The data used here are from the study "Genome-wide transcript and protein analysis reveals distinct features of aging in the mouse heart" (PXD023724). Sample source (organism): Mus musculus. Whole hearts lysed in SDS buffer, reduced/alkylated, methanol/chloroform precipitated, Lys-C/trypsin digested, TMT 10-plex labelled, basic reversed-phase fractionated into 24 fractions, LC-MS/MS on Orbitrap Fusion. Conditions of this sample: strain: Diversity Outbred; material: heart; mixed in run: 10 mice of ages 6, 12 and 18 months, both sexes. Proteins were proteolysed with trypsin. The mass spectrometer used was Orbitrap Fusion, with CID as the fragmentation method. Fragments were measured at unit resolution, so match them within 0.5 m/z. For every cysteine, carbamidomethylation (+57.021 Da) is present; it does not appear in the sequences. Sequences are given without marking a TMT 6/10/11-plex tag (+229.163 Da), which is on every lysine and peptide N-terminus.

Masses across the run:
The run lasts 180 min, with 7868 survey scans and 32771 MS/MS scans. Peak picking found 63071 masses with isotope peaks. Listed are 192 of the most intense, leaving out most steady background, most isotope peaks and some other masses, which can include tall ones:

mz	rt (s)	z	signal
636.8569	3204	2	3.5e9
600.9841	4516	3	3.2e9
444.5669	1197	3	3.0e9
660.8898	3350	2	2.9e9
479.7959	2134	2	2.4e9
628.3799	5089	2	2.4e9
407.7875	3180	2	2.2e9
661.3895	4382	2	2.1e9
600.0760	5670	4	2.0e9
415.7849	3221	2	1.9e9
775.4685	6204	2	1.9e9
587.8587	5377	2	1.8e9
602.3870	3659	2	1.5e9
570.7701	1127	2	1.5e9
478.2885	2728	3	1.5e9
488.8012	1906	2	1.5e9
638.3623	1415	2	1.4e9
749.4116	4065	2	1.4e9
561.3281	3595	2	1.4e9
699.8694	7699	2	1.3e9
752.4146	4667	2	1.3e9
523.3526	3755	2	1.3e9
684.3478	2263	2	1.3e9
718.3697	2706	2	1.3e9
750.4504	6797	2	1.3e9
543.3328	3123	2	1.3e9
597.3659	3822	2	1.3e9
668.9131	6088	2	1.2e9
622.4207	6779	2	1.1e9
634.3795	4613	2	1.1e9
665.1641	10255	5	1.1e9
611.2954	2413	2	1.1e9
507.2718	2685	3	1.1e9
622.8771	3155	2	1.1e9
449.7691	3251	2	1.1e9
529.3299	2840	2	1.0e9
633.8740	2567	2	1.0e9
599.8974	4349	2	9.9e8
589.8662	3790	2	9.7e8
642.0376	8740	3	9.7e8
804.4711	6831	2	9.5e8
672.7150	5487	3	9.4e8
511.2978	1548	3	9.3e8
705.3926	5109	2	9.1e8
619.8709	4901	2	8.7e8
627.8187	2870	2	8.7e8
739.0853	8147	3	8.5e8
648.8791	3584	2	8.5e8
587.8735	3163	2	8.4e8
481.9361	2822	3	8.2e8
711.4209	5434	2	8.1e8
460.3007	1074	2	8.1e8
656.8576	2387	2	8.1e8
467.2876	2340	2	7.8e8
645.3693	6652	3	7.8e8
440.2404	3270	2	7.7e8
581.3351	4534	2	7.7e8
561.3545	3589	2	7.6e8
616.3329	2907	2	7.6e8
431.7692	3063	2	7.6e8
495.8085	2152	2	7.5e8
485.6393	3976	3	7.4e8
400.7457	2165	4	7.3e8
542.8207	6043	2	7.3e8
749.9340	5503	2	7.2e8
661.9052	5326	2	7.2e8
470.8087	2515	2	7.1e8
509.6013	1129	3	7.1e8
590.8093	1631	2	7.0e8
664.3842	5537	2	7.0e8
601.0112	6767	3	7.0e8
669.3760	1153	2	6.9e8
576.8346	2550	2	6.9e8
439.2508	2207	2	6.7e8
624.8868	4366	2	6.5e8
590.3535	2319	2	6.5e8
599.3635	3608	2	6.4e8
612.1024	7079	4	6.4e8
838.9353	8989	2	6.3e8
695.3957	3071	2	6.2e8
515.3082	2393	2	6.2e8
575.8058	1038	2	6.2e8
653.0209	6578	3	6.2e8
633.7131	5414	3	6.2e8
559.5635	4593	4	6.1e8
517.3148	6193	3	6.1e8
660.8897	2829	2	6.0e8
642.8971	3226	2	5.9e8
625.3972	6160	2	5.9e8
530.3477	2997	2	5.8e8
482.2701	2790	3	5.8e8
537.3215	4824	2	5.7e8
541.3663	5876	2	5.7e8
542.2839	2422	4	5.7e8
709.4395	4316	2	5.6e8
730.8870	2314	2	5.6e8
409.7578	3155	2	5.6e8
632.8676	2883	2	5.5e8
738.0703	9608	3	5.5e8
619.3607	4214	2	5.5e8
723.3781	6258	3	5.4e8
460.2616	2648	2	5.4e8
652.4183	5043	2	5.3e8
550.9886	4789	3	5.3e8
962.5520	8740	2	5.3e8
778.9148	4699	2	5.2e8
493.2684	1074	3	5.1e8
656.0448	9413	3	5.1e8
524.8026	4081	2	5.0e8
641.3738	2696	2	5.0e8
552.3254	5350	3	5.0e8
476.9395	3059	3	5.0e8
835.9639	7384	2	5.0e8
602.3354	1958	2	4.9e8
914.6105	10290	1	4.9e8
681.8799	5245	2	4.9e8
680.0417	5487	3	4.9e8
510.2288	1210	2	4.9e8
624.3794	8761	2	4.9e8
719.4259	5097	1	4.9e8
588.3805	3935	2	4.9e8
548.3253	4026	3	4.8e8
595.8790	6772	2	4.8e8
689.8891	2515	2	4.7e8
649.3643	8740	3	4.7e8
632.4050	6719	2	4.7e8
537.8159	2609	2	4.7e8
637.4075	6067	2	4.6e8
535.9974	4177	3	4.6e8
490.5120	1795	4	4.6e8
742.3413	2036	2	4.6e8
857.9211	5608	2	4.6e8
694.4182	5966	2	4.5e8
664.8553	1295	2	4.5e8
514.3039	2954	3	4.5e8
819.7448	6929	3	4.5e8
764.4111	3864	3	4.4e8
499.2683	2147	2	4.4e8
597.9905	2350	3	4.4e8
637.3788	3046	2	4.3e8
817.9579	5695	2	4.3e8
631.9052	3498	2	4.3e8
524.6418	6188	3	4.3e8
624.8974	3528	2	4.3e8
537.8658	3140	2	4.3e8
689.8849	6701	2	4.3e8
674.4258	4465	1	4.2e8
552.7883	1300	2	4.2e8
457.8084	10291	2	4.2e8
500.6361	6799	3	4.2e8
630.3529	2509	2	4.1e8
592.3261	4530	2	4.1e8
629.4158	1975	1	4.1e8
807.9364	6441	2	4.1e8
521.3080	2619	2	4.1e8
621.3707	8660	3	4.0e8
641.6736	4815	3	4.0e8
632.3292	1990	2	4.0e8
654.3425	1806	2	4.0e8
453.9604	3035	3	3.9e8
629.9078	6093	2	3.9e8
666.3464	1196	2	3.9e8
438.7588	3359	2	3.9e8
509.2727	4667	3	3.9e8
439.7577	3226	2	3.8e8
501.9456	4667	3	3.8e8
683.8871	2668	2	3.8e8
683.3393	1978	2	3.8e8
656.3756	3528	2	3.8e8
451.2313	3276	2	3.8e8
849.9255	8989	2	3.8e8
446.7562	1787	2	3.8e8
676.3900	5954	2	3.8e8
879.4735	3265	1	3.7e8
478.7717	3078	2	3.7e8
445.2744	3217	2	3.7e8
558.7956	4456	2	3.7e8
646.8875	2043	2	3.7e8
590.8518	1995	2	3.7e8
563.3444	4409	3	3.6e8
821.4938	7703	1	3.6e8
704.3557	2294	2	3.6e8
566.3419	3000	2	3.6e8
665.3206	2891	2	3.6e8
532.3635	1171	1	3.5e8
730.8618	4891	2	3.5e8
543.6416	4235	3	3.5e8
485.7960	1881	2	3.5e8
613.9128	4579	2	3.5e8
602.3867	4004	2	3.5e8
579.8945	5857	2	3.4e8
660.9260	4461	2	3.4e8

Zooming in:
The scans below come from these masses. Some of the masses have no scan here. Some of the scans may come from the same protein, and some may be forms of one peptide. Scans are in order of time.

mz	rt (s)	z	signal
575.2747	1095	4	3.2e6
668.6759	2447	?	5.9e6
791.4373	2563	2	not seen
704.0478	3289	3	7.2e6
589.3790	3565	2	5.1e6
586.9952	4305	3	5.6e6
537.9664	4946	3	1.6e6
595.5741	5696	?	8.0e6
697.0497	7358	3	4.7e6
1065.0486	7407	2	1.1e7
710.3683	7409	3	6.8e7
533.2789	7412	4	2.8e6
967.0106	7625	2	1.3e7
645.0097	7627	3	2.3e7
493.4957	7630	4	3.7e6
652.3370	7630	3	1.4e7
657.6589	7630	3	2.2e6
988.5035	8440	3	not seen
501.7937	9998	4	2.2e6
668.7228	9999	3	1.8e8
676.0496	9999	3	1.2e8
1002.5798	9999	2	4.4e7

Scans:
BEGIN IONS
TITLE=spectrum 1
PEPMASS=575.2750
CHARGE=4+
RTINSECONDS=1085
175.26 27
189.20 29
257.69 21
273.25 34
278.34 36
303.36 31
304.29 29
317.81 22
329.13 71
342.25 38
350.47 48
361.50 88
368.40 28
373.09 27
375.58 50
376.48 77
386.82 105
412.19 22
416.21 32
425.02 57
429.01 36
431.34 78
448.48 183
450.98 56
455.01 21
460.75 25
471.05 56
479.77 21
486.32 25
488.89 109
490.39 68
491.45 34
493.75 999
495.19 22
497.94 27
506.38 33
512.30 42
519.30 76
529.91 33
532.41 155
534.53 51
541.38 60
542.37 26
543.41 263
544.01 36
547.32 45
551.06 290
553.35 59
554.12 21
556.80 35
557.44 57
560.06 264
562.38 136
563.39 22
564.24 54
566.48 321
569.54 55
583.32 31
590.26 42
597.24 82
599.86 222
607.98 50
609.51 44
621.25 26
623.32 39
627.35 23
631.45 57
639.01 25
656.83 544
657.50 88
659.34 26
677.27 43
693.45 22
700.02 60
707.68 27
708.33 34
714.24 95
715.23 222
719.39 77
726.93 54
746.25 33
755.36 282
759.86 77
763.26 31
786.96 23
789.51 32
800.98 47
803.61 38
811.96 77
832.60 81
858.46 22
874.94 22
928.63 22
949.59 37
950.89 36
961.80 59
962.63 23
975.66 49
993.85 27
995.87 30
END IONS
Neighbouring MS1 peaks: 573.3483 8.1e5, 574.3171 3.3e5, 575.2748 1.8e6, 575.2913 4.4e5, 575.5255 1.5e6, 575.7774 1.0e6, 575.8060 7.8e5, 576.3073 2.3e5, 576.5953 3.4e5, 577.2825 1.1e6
Putative peptide: QREEQAEPDGTEVADK + a calcium ion in place of two protons (+37.947 Da) (site open) (prob. 90%)
From: Myosin-4 (Myh4, Q5SX39) (or a close relative)
Peak assignments: 562.38 (y3 +ADK), 493.75 (y7++), 386.82 (b4++), 656.83 (b9++), 551.06 (b7++ or y8++), 563.39 (y3 M+1)

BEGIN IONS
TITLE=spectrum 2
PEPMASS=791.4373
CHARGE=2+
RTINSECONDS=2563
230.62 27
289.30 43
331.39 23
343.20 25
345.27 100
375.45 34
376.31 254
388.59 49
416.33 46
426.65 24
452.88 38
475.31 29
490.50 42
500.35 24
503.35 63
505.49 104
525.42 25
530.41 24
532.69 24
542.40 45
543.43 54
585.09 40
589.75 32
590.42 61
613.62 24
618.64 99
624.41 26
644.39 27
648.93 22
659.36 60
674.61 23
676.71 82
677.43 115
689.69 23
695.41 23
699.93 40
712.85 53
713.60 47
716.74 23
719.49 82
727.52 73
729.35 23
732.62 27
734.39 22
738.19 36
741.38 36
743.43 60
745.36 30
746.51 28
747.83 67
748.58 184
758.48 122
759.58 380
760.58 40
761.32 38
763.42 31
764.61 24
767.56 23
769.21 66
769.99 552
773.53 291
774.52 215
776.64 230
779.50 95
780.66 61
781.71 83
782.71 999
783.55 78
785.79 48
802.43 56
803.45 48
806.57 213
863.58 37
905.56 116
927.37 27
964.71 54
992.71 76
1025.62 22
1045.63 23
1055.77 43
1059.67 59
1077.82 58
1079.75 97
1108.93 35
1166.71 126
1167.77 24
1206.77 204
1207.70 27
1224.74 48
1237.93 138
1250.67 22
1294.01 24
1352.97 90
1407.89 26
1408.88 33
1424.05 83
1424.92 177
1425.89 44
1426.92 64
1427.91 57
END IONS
Putative peptide: DASSSVSTLEK (prob. 99%)
From: Laminin subunit alpha-5 (Lama5, Q61001)
Peak assignments: 376.31 (y1 +K), 505.49 (y2 +E), 618.64 (y3 +L), 719.49 (y4 +T), 806.57 (y5 +S), 905.56 (y6 +V), 992.71 (y7 +S), 1079.75 (y8 +S), 1166.71 (y9 +S), 1237.93 (y10 +A), 345.27 (b1 +D), 416.33 (b2 +A), 503.35 (b3 +S), 590.42 (b4 +S), 677.43 (b5 +S), 776.64 (b6 +V), 863.58 (b7 +S), 964.71 (b8 +T), 1077.82 (b9 +L), 1206.77 (b10 +E), 659.36 (b5-H2O), 758.48 (b6-H2O), 1059.67 (b9-H2O), 475.31 (a3), 748.58 (a6), 782.71 (precursor-H2O++), 1167.77 (y9 M+1), 1207.70 (b10 M+1)

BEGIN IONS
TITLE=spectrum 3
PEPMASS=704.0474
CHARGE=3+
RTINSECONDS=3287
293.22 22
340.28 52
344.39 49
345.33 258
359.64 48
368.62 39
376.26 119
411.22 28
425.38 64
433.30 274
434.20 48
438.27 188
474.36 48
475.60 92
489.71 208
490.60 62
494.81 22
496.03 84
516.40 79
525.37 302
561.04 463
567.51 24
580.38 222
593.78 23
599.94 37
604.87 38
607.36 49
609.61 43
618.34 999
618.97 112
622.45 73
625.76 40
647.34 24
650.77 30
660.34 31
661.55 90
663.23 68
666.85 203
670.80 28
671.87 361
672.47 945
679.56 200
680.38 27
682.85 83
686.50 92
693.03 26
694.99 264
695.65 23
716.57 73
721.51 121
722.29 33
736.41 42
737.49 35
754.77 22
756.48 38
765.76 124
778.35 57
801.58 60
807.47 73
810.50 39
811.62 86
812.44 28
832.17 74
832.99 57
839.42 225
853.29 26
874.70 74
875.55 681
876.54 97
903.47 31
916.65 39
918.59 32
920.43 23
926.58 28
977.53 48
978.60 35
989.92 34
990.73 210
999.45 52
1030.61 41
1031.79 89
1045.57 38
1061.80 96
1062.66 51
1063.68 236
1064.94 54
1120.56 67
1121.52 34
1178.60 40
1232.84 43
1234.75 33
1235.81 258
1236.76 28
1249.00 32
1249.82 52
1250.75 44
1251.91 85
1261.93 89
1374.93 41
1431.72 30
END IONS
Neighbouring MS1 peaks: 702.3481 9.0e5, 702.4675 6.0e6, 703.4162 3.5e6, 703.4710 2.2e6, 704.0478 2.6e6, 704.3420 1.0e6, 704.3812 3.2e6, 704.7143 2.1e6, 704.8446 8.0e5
Putative peptide: ANPSHLEAADPVVM(ox)GK (prob. 99%)
From: 2-oxoglutarate dehydrogenase complex component E1 (Ogdh, Q60597)
Peak assignments: 376.26 (y1 +K), 433.30 (y2 +G), 580.38 (y3 +M(ox)), 679.56 (y4 +V), 875.55 (y6 +PV), 438.27 (y6++), 990.73 (y7 +D), 496.03 (y7++), 1061.80 (y8 +A), 1261.93 (y10 +EA), 1374.93 (y11 +L), 756.48 (y12++ +H), 736.41 (b5), 525.37 (b8++ +LEA), 1120.56 (b9 +A), 561.04 (b9++), 1235.81 (b10 +D), 618.34 (b10++), 666.85 (b11++ +P), 1431.72 (b12 +V), 716.57 (b12++), 765.76 (b13++ +V), 661.55 (y4-H2O), 839.42 (b14++ or y14-H2O++), 434.20 (y2 M+1), 680.38 (y4 M+1), 876.54 (y6 M+1), 1062.66 (y8 M+1), 1121.52 (b9 M+1), 1236.76 (b10 M+1)

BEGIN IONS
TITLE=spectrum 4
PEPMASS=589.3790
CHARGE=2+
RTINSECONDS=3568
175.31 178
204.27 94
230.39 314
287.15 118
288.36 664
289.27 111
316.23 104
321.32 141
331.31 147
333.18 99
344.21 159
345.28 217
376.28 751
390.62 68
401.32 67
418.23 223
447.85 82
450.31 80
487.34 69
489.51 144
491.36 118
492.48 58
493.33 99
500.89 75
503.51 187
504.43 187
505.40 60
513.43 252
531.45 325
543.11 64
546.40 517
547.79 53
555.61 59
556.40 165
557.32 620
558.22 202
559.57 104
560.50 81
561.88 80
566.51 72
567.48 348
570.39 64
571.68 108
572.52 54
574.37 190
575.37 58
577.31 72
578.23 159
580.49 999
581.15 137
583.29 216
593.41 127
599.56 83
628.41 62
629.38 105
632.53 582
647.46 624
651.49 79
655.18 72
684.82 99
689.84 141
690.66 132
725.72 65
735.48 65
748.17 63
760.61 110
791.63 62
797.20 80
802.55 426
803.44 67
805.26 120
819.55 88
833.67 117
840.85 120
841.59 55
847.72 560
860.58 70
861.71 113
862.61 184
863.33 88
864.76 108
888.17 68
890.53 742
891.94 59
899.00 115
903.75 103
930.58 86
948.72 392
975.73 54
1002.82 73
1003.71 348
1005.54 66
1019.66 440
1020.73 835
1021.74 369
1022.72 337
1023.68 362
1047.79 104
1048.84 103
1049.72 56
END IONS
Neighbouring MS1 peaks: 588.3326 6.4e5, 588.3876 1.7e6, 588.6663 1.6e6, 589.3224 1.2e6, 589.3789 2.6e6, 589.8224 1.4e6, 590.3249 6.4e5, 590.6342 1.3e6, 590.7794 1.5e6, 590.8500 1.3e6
Putative peptide: TSLTGLK (prob. 98%)
From: Centrosomal protein of 68 kDa (Cep68, Q8C0D9)
Peak assignments: 376.28 (y1 +K), 489.51 (y2 +L), 546.40 (y3 +G), 647.46 (y4 +T), 760.61 (y5 +L), 847.72 (y6 +S), 331.31 (b1 +T), 418.23 (b2 +S), 531.45 (b3 +L), 632.53 (b4 +T), 802.55 (b6 +GL), 513.43 (b3-H2O), 503.51 (a3), 580.49 (precursor-H2O++), 803.44 (b6 M+1)

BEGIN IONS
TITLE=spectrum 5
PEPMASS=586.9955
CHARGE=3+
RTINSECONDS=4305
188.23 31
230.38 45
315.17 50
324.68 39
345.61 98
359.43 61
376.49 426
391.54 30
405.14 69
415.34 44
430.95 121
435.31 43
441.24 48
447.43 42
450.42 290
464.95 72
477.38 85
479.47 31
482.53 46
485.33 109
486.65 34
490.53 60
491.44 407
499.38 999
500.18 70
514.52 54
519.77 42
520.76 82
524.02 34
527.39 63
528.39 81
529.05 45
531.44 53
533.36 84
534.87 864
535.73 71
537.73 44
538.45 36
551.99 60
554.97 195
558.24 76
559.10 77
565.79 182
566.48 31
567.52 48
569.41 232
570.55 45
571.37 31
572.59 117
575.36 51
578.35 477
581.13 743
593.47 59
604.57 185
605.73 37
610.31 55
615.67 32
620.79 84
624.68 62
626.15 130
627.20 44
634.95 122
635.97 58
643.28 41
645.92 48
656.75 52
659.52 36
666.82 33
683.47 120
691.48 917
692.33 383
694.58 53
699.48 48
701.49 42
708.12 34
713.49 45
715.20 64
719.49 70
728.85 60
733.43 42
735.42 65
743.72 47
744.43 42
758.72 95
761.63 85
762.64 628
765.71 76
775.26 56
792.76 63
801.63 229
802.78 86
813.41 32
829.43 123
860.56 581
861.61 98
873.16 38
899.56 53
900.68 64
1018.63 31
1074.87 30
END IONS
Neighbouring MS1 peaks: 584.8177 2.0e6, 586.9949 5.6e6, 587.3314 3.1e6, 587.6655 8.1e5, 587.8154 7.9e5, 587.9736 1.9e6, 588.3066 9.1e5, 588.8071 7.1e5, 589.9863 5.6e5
Putative peptide: NDLLDVVASIDLSR (prob. 55%); or none of these (prob. 45%)
From: Copper-transporting ATPase 1 (Atp7a, Q64430), if the peptide is right
Peak assignments: 345.61 (y6++), 761.63 (y7 +A), 860.56 (y8 +V), 430.95 (y8++), 899.56 (b6), 450.42 (b6++), 581.13 (precursor-H2O+++), 861.61 (y8 M+1)

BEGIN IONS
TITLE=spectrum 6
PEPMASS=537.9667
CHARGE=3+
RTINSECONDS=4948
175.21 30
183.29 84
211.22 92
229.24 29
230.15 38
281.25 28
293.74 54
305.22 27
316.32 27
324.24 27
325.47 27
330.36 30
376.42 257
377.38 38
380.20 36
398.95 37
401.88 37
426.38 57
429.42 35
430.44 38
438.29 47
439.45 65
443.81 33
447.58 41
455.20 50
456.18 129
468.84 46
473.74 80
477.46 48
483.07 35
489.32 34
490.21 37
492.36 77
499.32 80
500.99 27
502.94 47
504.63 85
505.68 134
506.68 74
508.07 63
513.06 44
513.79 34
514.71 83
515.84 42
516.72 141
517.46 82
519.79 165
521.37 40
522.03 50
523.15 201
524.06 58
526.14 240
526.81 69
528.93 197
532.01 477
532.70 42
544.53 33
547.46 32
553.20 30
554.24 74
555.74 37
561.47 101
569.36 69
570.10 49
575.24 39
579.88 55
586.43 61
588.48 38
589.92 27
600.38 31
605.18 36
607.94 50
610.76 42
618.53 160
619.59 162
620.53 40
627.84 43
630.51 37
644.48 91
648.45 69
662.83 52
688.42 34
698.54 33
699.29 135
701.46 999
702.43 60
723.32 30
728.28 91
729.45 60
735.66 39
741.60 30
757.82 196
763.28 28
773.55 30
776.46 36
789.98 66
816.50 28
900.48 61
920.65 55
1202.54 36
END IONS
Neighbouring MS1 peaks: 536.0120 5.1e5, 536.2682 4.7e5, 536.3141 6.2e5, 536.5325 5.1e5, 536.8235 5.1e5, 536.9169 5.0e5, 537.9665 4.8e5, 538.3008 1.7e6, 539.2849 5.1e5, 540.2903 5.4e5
Putative peptide: ALFSQTSSSVSLR (prob. 90%)
From: Laminin subunit alpha-5 (Lama5, Q61001)
Peak assignments: 175.21 (y1 +R), 776.46 (b5), 619.59 (b10++), 456.18 (y4-H2O), 473.74 (b7-H2O++ or y9-H2O++), 517.46 (b8-H2O++ or y10-H2O++), 526.14 (y10++ or b8++), 561.47 (y5 or b3), 532.01 (precursor-H2O+++)

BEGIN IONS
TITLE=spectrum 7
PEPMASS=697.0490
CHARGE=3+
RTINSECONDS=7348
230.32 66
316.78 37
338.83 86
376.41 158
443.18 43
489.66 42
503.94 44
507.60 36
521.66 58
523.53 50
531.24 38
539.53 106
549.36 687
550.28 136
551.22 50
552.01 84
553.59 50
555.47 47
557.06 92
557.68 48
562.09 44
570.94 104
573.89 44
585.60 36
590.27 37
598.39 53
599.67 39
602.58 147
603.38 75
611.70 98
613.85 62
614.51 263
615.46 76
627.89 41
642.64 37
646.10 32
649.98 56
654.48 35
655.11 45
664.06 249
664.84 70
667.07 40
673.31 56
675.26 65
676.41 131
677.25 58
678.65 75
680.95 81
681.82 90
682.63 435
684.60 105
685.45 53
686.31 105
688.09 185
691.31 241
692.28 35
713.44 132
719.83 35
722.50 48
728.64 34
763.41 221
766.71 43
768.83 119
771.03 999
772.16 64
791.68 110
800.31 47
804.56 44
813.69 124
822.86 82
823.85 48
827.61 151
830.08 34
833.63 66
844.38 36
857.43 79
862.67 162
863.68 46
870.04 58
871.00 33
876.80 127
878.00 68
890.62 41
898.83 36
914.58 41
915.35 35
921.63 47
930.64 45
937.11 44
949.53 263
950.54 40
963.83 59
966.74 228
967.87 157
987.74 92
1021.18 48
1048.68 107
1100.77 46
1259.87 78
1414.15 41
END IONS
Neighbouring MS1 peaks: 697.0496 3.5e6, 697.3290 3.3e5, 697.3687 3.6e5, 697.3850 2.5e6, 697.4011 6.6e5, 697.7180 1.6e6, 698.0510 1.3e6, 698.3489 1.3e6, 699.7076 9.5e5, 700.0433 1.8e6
Putative peptide: FRVPTPNVSVVDLTCR (prob. 99%)
From: Glyceraldehyde-3-phosphate dehydrogenase (Gapdh, P16858) (or a close relative)
Peak assignments: 549.36 (y4), 763.41 (y6 +VD), 862.67 (y7 +V), 949.53 (y8 +S), 1048.68 (y9 +V), 680.95 (y12++ +TPN), 570.94 (b8++), 664.06 (b10++ +SV), 713.44 (b11++ +V), 771.03 (b12++ +D), 827.61 (b13++ +L), 614.51 (b9++ or b3-H2O), 691.31 (precursor-H2O+++), 550.28 (y4 M+1), 863.68 (y7 M+1), 950.54 (y8 M+1)

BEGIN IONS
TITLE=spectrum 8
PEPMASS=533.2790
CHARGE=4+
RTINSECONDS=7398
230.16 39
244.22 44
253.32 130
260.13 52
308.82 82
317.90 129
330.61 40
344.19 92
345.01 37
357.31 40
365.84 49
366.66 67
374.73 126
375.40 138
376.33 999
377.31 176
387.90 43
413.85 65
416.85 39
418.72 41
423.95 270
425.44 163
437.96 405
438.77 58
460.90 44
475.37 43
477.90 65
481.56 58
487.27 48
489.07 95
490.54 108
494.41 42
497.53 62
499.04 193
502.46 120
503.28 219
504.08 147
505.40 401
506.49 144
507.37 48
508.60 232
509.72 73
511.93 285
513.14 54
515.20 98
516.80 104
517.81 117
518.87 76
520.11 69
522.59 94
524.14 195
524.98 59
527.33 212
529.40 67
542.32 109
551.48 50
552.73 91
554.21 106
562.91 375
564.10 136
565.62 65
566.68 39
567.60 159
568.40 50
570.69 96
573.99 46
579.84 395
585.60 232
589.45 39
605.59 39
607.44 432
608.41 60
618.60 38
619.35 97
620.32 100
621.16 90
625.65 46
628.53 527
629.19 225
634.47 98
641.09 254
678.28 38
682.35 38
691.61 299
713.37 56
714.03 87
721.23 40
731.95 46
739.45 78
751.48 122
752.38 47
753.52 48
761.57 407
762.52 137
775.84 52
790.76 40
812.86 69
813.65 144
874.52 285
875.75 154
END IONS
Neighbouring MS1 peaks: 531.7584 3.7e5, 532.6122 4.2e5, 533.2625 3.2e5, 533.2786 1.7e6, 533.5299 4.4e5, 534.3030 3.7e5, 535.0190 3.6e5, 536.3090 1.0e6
Putative peptide: FETPGIMQFTNEEK selected as M+1 (prob. 99%)
From: 2-oxoglutarate dehydrogenase complex component E1 (Ogdh, Q60597)
Peak assignments: 376.33 (y1 +K), 505.40 (y2 +E), 634.47 (y3 +E), 317.90 (y3++), 374.73 (y4++ +N), 425.44 (y5++ +T), 562.91 (y7++ +QF), 628.53 (y8++ +M), 607.44 (b3 +FET), 761.57 (b5 +PG), 874.52 (b6 +I), 437.96 (b6++), 503.28 (b7++ +M), 567.60 (b8++ +Q), 641.09 (b9++ +F), 691.61 (b10++ +T), 506.49 (y2 M+1), 608.41 (b3 M+1), 762.52 (b5 M+1)

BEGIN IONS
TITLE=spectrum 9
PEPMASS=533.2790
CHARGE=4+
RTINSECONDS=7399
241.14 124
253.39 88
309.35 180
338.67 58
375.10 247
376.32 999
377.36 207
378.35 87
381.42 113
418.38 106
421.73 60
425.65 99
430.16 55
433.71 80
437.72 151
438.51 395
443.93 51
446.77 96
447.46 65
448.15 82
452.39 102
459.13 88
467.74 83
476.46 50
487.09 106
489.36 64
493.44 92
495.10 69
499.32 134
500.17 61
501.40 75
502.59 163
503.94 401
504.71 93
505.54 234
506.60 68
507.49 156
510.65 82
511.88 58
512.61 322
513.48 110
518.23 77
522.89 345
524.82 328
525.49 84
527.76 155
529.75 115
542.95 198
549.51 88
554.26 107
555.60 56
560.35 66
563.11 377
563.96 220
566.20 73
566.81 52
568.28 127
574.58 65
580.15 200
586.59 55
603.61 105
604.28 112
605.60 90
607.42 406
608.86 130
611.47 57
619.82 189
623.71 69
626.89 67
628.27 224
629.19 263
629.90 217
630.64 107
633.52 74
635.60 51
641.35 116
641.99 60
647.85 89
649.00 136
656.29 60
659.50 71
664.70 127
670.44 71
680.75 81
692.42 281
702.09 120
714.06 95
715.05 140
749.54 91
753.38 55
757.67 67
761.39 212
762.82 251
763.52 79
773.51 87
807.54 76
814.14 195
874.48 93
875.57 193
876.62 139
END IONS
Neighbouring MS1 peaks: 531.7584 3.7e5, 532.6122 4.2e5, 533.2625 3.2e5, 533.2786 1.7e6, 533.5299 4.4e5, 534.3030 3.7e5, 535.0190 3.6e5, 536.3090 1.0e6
Putative peptide: FETPGIMQFTNEEK selected as M+1 (prob. 98%)
From: 2-oxoglutarate dehydrogenase complex component E1 (Ogdh, Q60597)
Peak assignments: 376.32 (y1 +K), 505.54 (y2 +E), 563.11 (y7++), 607.42 (b3 +FET), 761.39 (b5 +PG), 874.48 (b6 +I), 506.60 (y2 M+1)

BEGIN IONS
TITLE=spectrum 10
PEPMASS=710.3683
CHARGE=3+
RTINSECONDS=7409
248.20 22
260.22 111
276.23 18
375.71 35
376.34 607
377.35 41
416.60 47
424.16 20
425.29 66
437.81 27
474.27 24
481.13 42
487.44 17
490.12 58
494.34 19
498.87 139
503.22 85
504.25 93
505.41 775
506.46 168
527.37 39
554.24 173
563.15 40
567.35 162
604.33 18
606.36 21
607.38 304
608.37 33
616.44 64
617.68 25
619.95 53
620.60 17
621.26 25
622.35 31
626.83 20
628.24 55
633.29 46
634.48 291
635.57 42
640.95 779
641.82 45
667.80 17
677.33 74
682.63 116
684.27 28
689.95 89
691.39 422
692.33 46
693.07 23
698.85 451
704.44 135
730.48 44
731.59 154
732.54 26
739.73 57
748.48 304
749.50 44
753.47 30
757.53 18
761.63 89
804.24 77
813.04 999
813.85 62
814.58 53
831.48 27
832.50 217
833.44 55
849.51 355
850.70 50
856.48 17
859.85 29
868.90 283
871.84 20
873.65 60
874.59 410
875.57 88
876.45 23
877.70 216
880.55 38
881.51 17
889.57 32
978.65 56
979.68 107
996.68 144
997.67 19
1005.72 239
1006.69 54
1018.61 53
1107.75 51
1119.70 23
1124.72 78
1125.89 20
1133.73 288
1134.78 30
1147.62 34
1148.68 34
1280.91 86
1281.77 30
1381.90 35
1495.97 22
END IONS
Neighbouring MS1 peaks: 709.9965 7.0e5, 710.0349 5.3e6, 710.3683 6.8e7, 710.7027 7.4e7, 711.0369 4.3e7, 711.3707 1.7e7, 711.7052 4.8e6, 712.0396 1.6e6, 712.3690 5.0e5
Putative peptide: FETPGIMQFTNEEK (prob. 99%)
From: 2-oxoglutarate dehydrogenase complex component E1 (Ogdh, Q60597)
Peak assignments: 376.34 (y1 +K), 505.41 (y2 +E), 634.48 (y3 +E), 748.48 (y4 +N), 849.51 (y5 +T), 425.29 (y5++), 996.68 (y6 +F), 498.87 (y6++), 1124.72 (y7 +Q), 607.38 (b3 +FET), 704.44 (b4 +P), 761.63 (b5 +G), 874.59 (b6 +I), 1005.72 (b7 +M), 503.22 (b7++), 1133.73 (b8 +Q), 567.35 (b8++), 640.95 (b9++ +F), 1381.90 (b10 +T), 691.39 (b10++), 1495.97 (b11 +N), 877.70 (b13++ +EE), 616.44 (y3-H2O), 730.48 (y4-H2O), 831.48 (y5-H2O), 832.50 (y5-NH3), 978.65 (y6-H2O), 979.68 (y6-NH3), 682.63 (b10-H2O++), 608.37 (b3 M+1), 635.57 (y3 M+1), 749.50 (y4 M+1), 833.44 (y5-NH3 M+1), 850.70 (y5 M+1), 875.57 (b6 M+1), 997.67 (y6 M+1), 1006.69 (b7 M+1), 1125.89 (y7 M+1), 1134.78 (b8 M+1)

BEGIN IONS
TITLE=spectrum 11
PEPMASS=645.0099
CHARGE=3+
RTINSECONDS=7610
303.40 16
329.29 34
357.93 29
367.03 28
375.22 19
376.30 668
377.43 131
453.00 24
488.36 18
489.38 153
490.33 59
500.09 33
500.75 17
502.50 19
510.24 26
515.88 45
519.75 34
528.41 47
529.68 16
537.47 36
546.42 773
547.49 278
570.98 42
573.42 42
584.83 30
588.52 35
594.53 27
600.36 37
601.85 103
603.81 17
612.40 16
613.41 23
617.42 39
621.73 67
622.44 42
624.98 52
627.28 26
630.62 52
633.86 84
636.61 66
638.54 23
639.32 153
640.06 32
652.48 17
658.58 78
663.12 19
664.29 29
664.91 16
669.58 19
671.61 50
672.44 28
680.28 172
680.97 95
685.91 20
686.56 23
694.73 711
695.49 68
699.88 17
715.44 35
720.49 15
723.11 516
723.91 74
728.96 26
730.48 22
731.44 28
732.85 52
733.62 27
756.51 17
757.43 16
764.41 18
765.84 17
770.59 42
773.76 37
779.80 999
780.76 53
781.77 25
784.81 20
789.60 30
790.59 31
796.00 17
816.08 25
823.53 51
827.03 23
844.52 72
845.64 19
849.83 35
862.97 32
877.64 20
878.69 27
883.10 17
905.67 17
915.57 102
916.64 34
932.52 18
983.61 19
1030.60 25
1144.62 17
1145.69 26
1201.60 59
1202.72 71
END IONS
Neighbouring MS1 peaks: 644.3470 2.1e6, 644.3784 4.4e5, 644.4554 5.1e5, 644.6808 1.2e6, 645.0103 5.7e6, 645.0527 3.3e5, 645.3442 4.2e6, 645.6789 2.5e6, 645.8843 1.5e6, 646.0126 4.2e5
Putative peptide: VVDDWANDGWGLK (prob. 99%)
From: Calnexin (Canx, P35564)
Peak assignments: 376.30 (y1 +K), 489.38 (y2 +L), 546.42 (y3 +G), 789.60 (y5 +GW), 329.29 (b1 +V), 844.52 (b5), 915.57 (b6 +A), 1144.62 (b8 +ND), 1201.60 (b9 +G), 694.73 (b10++ +W), 723.11 (b11++ +G), 779.80 (b12++ +L), 528.41 (y3-H2O), 715.44 (y4-NH3), 639.32 (precursor-H2O+++), 377.43 (y1 M+1), 490.33 (y2 M+1), 547.49 (y3 M+1), 845.64 (b5 M+1), 916.64 (b6 M+1)

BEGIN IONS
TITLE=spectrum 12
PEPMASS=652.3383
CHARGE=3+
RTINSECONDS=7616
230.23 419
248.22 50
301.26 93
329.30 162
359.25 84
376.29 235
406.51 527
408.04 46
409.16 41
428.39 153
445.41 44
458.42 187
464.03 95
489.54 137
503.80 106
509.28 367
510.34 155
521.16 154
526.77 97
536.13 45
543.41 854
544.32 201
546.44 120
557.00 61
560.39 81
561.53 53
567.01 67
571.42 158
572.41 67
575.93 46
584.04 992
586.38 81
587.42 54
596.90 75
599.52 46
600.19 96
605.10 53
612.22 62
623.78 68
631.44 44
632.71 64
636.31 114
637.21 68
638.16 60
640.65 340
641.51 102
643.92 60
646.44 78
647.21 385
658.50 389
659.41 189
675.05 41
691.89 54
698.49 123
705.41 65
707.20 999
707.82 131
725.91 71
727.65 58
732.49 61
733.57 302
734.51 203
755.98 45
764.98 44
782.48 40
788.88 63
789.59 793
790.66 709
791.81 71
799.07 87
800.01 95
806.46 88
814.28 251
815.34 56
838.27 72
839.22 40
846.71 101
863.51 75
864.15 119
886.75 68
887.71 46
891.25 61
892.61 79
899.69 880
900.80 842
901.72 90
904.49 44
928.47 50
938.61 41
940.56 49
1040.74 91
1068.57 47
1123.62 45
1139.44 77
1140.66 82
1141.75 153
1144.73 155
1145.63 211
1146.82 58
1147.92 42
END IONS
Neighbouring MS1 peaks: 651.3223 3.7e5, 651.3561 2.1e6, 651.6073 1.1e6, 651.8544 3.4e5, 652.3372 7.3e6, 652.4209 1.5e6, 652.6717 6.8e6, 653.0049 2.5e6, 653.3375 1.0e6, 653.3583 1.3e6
Relative to scan 11, the neutral mass is about 21.99 Da heavier. The peaks in common include scan 11's b1, y1, y2, y3 and y5. Shifted by that mass, divided by the ion's charge: scan 11's b10++ to 705.41.
Putative peptide: VVDDWANDGWGLK plus a sodium ion in place of a proton (+21.982 Da), site not determined (prob. 90%)
From: Calnexin (Canx, P35564)
Peak assignments: 376.29 (y1 +K), 489.54 (y2 +L), 546.44 (y3 +G), 732.49 (y4 +W), 789.59 (y5 +G), 464.03 (y6++ +D(na)), 1040.74 (y7 +N), 521.16 (y7++), 707.20 (y10++ +DWA), 814.28 (y12++ +VD), 329.30 (b1 +V), 428.39 (b2 +V), 543.41 (b3 +D), 658.50 (b4 +D), 458.42 (b6++ +WA), 584.04 (b8++ +ND(na)), 705.41 (b10++ +GW), 301.26 (a1), 544.32 (b3 M+1), 659.41 (b4 M+1)

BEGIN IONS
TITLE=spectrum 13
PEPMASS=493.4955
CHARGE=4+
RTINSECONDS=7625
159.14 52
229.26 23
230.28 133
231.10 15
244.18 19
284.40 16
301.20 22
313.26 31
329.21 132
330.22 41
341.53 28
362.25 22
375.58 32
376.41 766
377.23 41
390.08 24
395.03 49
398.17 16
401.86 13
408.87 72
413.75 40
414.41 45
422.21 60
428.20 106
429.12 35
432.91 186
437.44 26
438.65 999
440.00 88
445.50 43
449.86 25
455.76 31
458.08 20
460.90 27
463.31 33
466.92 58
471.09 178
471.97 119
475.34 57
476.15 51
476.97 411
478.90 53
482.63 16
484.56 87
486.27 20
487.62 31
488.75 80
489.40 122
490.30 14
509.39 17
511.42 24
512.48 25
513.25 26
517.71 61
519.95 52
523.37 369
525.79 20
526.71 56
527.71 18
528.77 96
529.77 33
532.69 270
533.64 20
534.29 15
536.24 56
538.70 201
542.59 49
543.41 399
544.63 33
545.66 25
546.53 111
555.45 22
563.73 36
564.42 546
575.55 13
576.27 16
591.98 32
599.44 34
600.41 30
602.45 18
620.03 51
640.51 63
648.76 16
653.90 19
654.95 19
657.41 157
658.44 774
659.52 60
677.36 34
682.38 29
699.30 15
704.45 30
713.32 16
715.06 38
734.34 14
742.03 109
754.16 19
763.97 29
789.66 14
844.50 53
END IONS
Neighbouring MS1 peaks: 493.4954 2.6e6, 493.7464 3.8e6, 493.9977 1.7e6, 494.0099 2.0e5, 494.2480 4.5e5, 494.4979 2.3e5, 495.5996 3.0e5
Relative to scan 11, this peptide measures about 37.95 Da heavier. The peaks in common include that scan's b1, b5, y1, y2 and y3. Moved by the same mass, divided by the ion's charge: that scan's b11++ to 742.03.
Putative peptide: VVDDWANDGWGLK with a calcium ion in place of two protons (+37.947 Da); the site is not settled (prob. 90%)
From: Calnexin (Canx, P35564)
Peak assignments: 376.41 (y1 +K), 489.40 (y2 +L), 546.53 (y3 +G), 528.77 (y7++), 564.42 (y8++ +A), 657.41 (y9++ +W), 329.21 (b1 +V), 428.20 (b2 +V), 543.41 (b3 +D), 658.44 (b4 +D), 844.50 (b5 +W), 742.03 (b11++), 159.14 (W immonium), 377.23 (y1 M+1), 429.12 (b2 M+1), 490.30 (y2 M+1), 659.52 (b4 M+1)

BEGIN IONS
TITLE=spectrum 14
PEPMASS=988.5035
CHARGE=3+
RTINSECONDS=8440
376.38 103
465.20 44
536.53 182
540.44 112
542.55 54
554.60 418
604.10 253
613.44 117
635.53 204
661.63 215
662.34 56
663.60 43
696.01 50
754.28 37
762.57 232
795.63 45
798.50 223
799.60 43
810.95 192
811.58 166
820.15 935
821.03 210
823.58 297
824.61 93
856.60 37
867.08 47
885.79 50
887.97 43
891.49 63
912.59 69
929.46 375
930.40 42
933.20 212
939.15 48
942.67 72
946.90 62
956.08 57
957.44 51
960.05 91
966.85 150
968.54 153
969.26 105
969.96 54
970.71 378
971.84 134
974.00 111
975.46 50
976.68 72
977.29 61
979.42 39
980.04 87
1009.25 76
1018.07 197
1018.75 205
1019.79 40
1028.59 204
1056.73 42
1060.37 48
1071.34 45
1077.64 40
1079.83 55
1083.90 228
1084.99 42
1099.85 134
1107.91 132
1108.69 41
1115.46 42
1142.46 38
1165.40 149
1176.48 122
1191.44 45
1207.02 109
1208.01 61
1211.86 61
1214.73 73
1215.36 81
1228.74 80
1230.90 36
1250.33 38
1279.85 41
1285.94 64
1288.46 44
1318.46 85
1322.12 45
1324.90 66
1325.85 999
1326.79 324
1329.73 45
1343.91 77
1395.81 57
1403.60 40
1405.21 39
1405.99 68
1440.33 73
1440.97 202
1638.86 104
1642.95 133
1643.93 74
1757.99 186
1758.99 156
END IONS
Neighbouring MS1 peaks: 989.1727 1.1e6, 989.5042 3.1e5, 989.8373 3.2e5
Putative peptide: VVNAPIFHVN(deam)SDDPEAVMYVCK (prob. 95%)
From: 2-oxoglutarate dehydrogenase complex component E1 (Ogdh, Q60597)
Peak assignments: 376.38 (y1 +K), 536.53 (y2 +C), 635.53 (y3 +V), 798.50 (y4 +Y), 1028.59 (y6 +VM), 1099.85 (y7 +A), 1228.74 (y8 +E), 1325.85 (y9 +P), 663.60 (y9++), 1440.97 (y10 +D), 1642.95 (y12 +SD), 1757.99 (y13 +N(deam)), 1071.34 (y16++ +FHV), 1176.48 (y18++ +PI), 1318.46 (y21++ +VNA), 542.55 (b3 +VVN), 613.44 (b4 +A), 823.58 (b6 +PI), 970.71 (b7 +F), 1107.91 (b8 +H), 554.60 (b8++), 1207.02 (b9 +V), 604.10 (b9++), 661.63 (b10++ +N(deam)), 762.57 (b12++ +SD), 1638.86 (b13 +D), 820.15 (b13++), 933.20 (b15++ +PE), 968.54 (b16++ +A), 1018.07 (b17++ +V), 1083.90 (b18++ +M), 1165.40 (b19++ +Y), 1214.73 (b20++ +V), 912.59 (y5-NH3), 810.95 (b13-H2O++), 799.60 (y4 M+1), 824.61 (b6 M+1), 971.84 (b7 M+1), 1208.01 (b9 M+1), 1326.79 (y9 M+1), 1643.93 (y12 M+1), 1758.99 (y13 M+1)

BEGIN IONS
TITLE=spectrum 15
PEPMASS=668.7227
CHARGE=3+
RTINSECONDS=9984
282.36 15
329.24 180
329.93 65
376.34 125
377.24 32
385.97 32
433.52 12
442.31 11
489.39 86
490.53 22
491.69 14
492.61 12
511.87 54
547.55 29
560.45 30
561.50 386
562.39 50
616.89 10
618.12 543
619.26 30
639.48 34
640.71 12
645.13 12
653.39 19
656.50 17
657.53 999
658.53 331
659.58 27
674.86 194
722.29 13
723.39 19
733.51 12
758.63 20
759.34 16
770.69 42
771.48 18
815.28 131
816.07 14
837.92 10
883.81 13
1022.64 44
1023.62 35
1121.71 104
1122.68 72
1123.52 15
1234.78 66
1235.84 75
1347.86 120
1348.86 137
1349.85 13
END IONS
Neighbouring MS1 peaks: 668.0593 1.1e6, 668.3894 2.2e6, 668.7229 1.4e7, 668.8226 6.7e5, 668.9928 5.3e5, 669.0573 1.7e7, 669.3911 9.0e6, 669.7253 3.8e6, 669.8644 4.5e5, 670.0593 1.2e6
Putative peptide: FGLEGCEVLIPALK (prob. 99%)
From: 2-oxoglutarate dehydrogenase complex component E1 (Ogdh, Q60597)
Peak assignments: 376.34 (y1 +K), 489.39 (y2 +L), 560.45 (y3 +A), 657.53 (y4 +P), 329.24 (y4++), 770.69 (y5 +I), 385.97 (y5++), 1022.64 (b7), 511.87 (b7++), 1121.71 (b8 +V), 561.50 (b8++), 1234.78 (b9 +L), 618.12 (b9++), 1347.86 (b10 +I), 758.63 (b12++ +PA), 815.28 (b13++ +L), 639.48 (y4-H2O), 490.53 (y2 M+1), 658.53 (y4 M+1), 1023.62 (b7 M+1), 1122.68 (b8 M+1)

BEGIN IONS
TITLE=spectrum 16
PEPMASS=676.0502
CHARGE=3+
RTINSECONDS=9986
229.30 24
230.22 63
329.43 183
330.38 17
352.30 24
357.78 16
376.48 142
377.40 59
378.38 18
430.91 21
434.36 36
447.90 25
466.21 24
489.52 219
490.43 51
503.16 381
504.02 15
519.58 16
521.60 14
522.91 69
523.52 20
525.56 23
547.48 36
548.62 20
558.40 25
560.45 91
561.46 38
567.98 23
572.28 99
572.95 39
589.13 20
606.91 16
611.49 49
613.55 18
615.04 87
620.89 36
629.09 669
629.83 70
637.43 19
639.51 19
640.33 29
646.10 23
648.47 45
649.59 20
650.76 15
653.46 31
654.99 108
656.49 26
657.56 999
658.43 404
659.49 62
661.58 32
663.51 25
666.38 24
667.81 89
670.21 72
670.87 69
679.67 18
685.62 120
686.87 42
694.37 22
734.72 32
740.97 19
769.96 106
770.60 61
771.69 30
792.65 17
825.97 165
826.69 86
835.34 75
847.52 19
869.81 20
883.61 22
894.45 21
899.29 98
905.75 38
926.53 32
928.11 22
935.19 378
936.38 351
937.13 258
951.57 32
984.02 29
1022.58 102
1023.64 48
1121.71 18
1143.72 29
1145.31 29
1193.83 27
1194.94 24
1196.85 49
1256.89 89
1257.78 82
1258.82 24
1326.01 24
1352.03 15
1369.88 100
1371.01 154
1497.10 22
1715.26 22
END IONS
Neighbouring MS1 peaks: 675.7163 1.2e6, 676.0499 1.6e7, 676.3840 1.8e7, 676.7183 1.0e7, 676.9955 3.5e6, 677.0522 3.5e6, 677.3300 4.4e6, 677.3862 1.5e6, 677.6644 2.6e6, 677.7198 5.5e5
Putative peptide: none found

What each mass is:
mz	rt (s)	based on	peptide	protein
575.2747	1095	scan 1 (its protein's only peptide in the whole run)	QREEQAEPDGTEVADK, carrying a calcium ion in place of two protons (+37.947 Da) at an undetermined site	Myh4 (or a close relative) (rests on one peptide)
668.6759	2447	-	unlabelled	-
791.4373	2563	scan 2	DASSSVSTLEK	Lama5
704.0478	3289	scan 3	ANPSHLEAADPVVM(ox)GK	Ogdh
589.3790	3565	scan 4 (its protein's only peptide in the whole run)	TSLTGLK	Cep68 (rests on one peptide)
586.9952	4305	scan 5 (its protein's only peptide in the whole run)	NDLLDVVASIDLSR (uncertain)	Atp7a, if the peptide is right (rests on one peptide)
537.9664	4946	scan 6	ALFSQTSSSVSLR	Lama5
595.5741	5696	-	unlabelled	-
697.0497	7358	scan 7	FRVPTPNVSVVDLTCR	Gapdh (or a close relative)
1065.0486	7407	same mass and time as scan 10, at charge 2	FETPGIMQFTNEEK	Ogdh
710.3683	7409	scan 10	FETPGIMQFTNEEK	Ogdh
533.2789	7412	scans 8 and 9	FETPGIMQFTNEEK selected as M+1	Ogdh
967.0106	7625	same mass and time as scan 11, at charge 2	VVDDWANDGWGLK	Canx
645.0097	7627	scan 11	VVDDWANDGWGLK	Canx
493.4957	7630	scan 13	VVDDWANDGWGLK + a calcium ion in place of two protons (+37.947 Da) (site open)	Canx
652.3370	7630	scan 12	VVDDWANDGWGLK + a sodium ion in place of a proton (+21.982 Da) (site open)	Canx
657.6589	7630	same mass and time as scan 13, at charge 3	VVDDWANDGWGLK with a calcium ion in place of two protons (+37.947 Da) (unlocalised)	Canx
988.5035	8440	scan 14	VVNAPIFHVN(deam)SDDPEAVMYVCK	Ogdh
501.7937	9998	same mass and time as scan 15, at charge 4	FGLEGCEVLIPALK	Ogdh
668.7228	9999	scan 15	FGLEGCEVLIPALK	Ogdh
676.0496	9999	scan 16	unlabelled	-
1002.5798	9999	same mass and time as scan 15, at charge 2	FGLEGCEVLIPALK	Ogdh

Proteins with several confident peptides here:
- Scans 2 and 6: 2 peptides of Laminin subunit alpha-5 (Lama5, Q61001). These scans cover residues 1798-1810 and 2680-2690 of its 3718 residues.
- Scans 3, 8, 9, 10, 14 and 15: 4 peptides of 2-oxoglutarate dehydrogenase complex component E1 (Ogdh, Q60597). These scans cover residues 238-251, 278-291, 372-387 and 467-488 of its 1023 residues.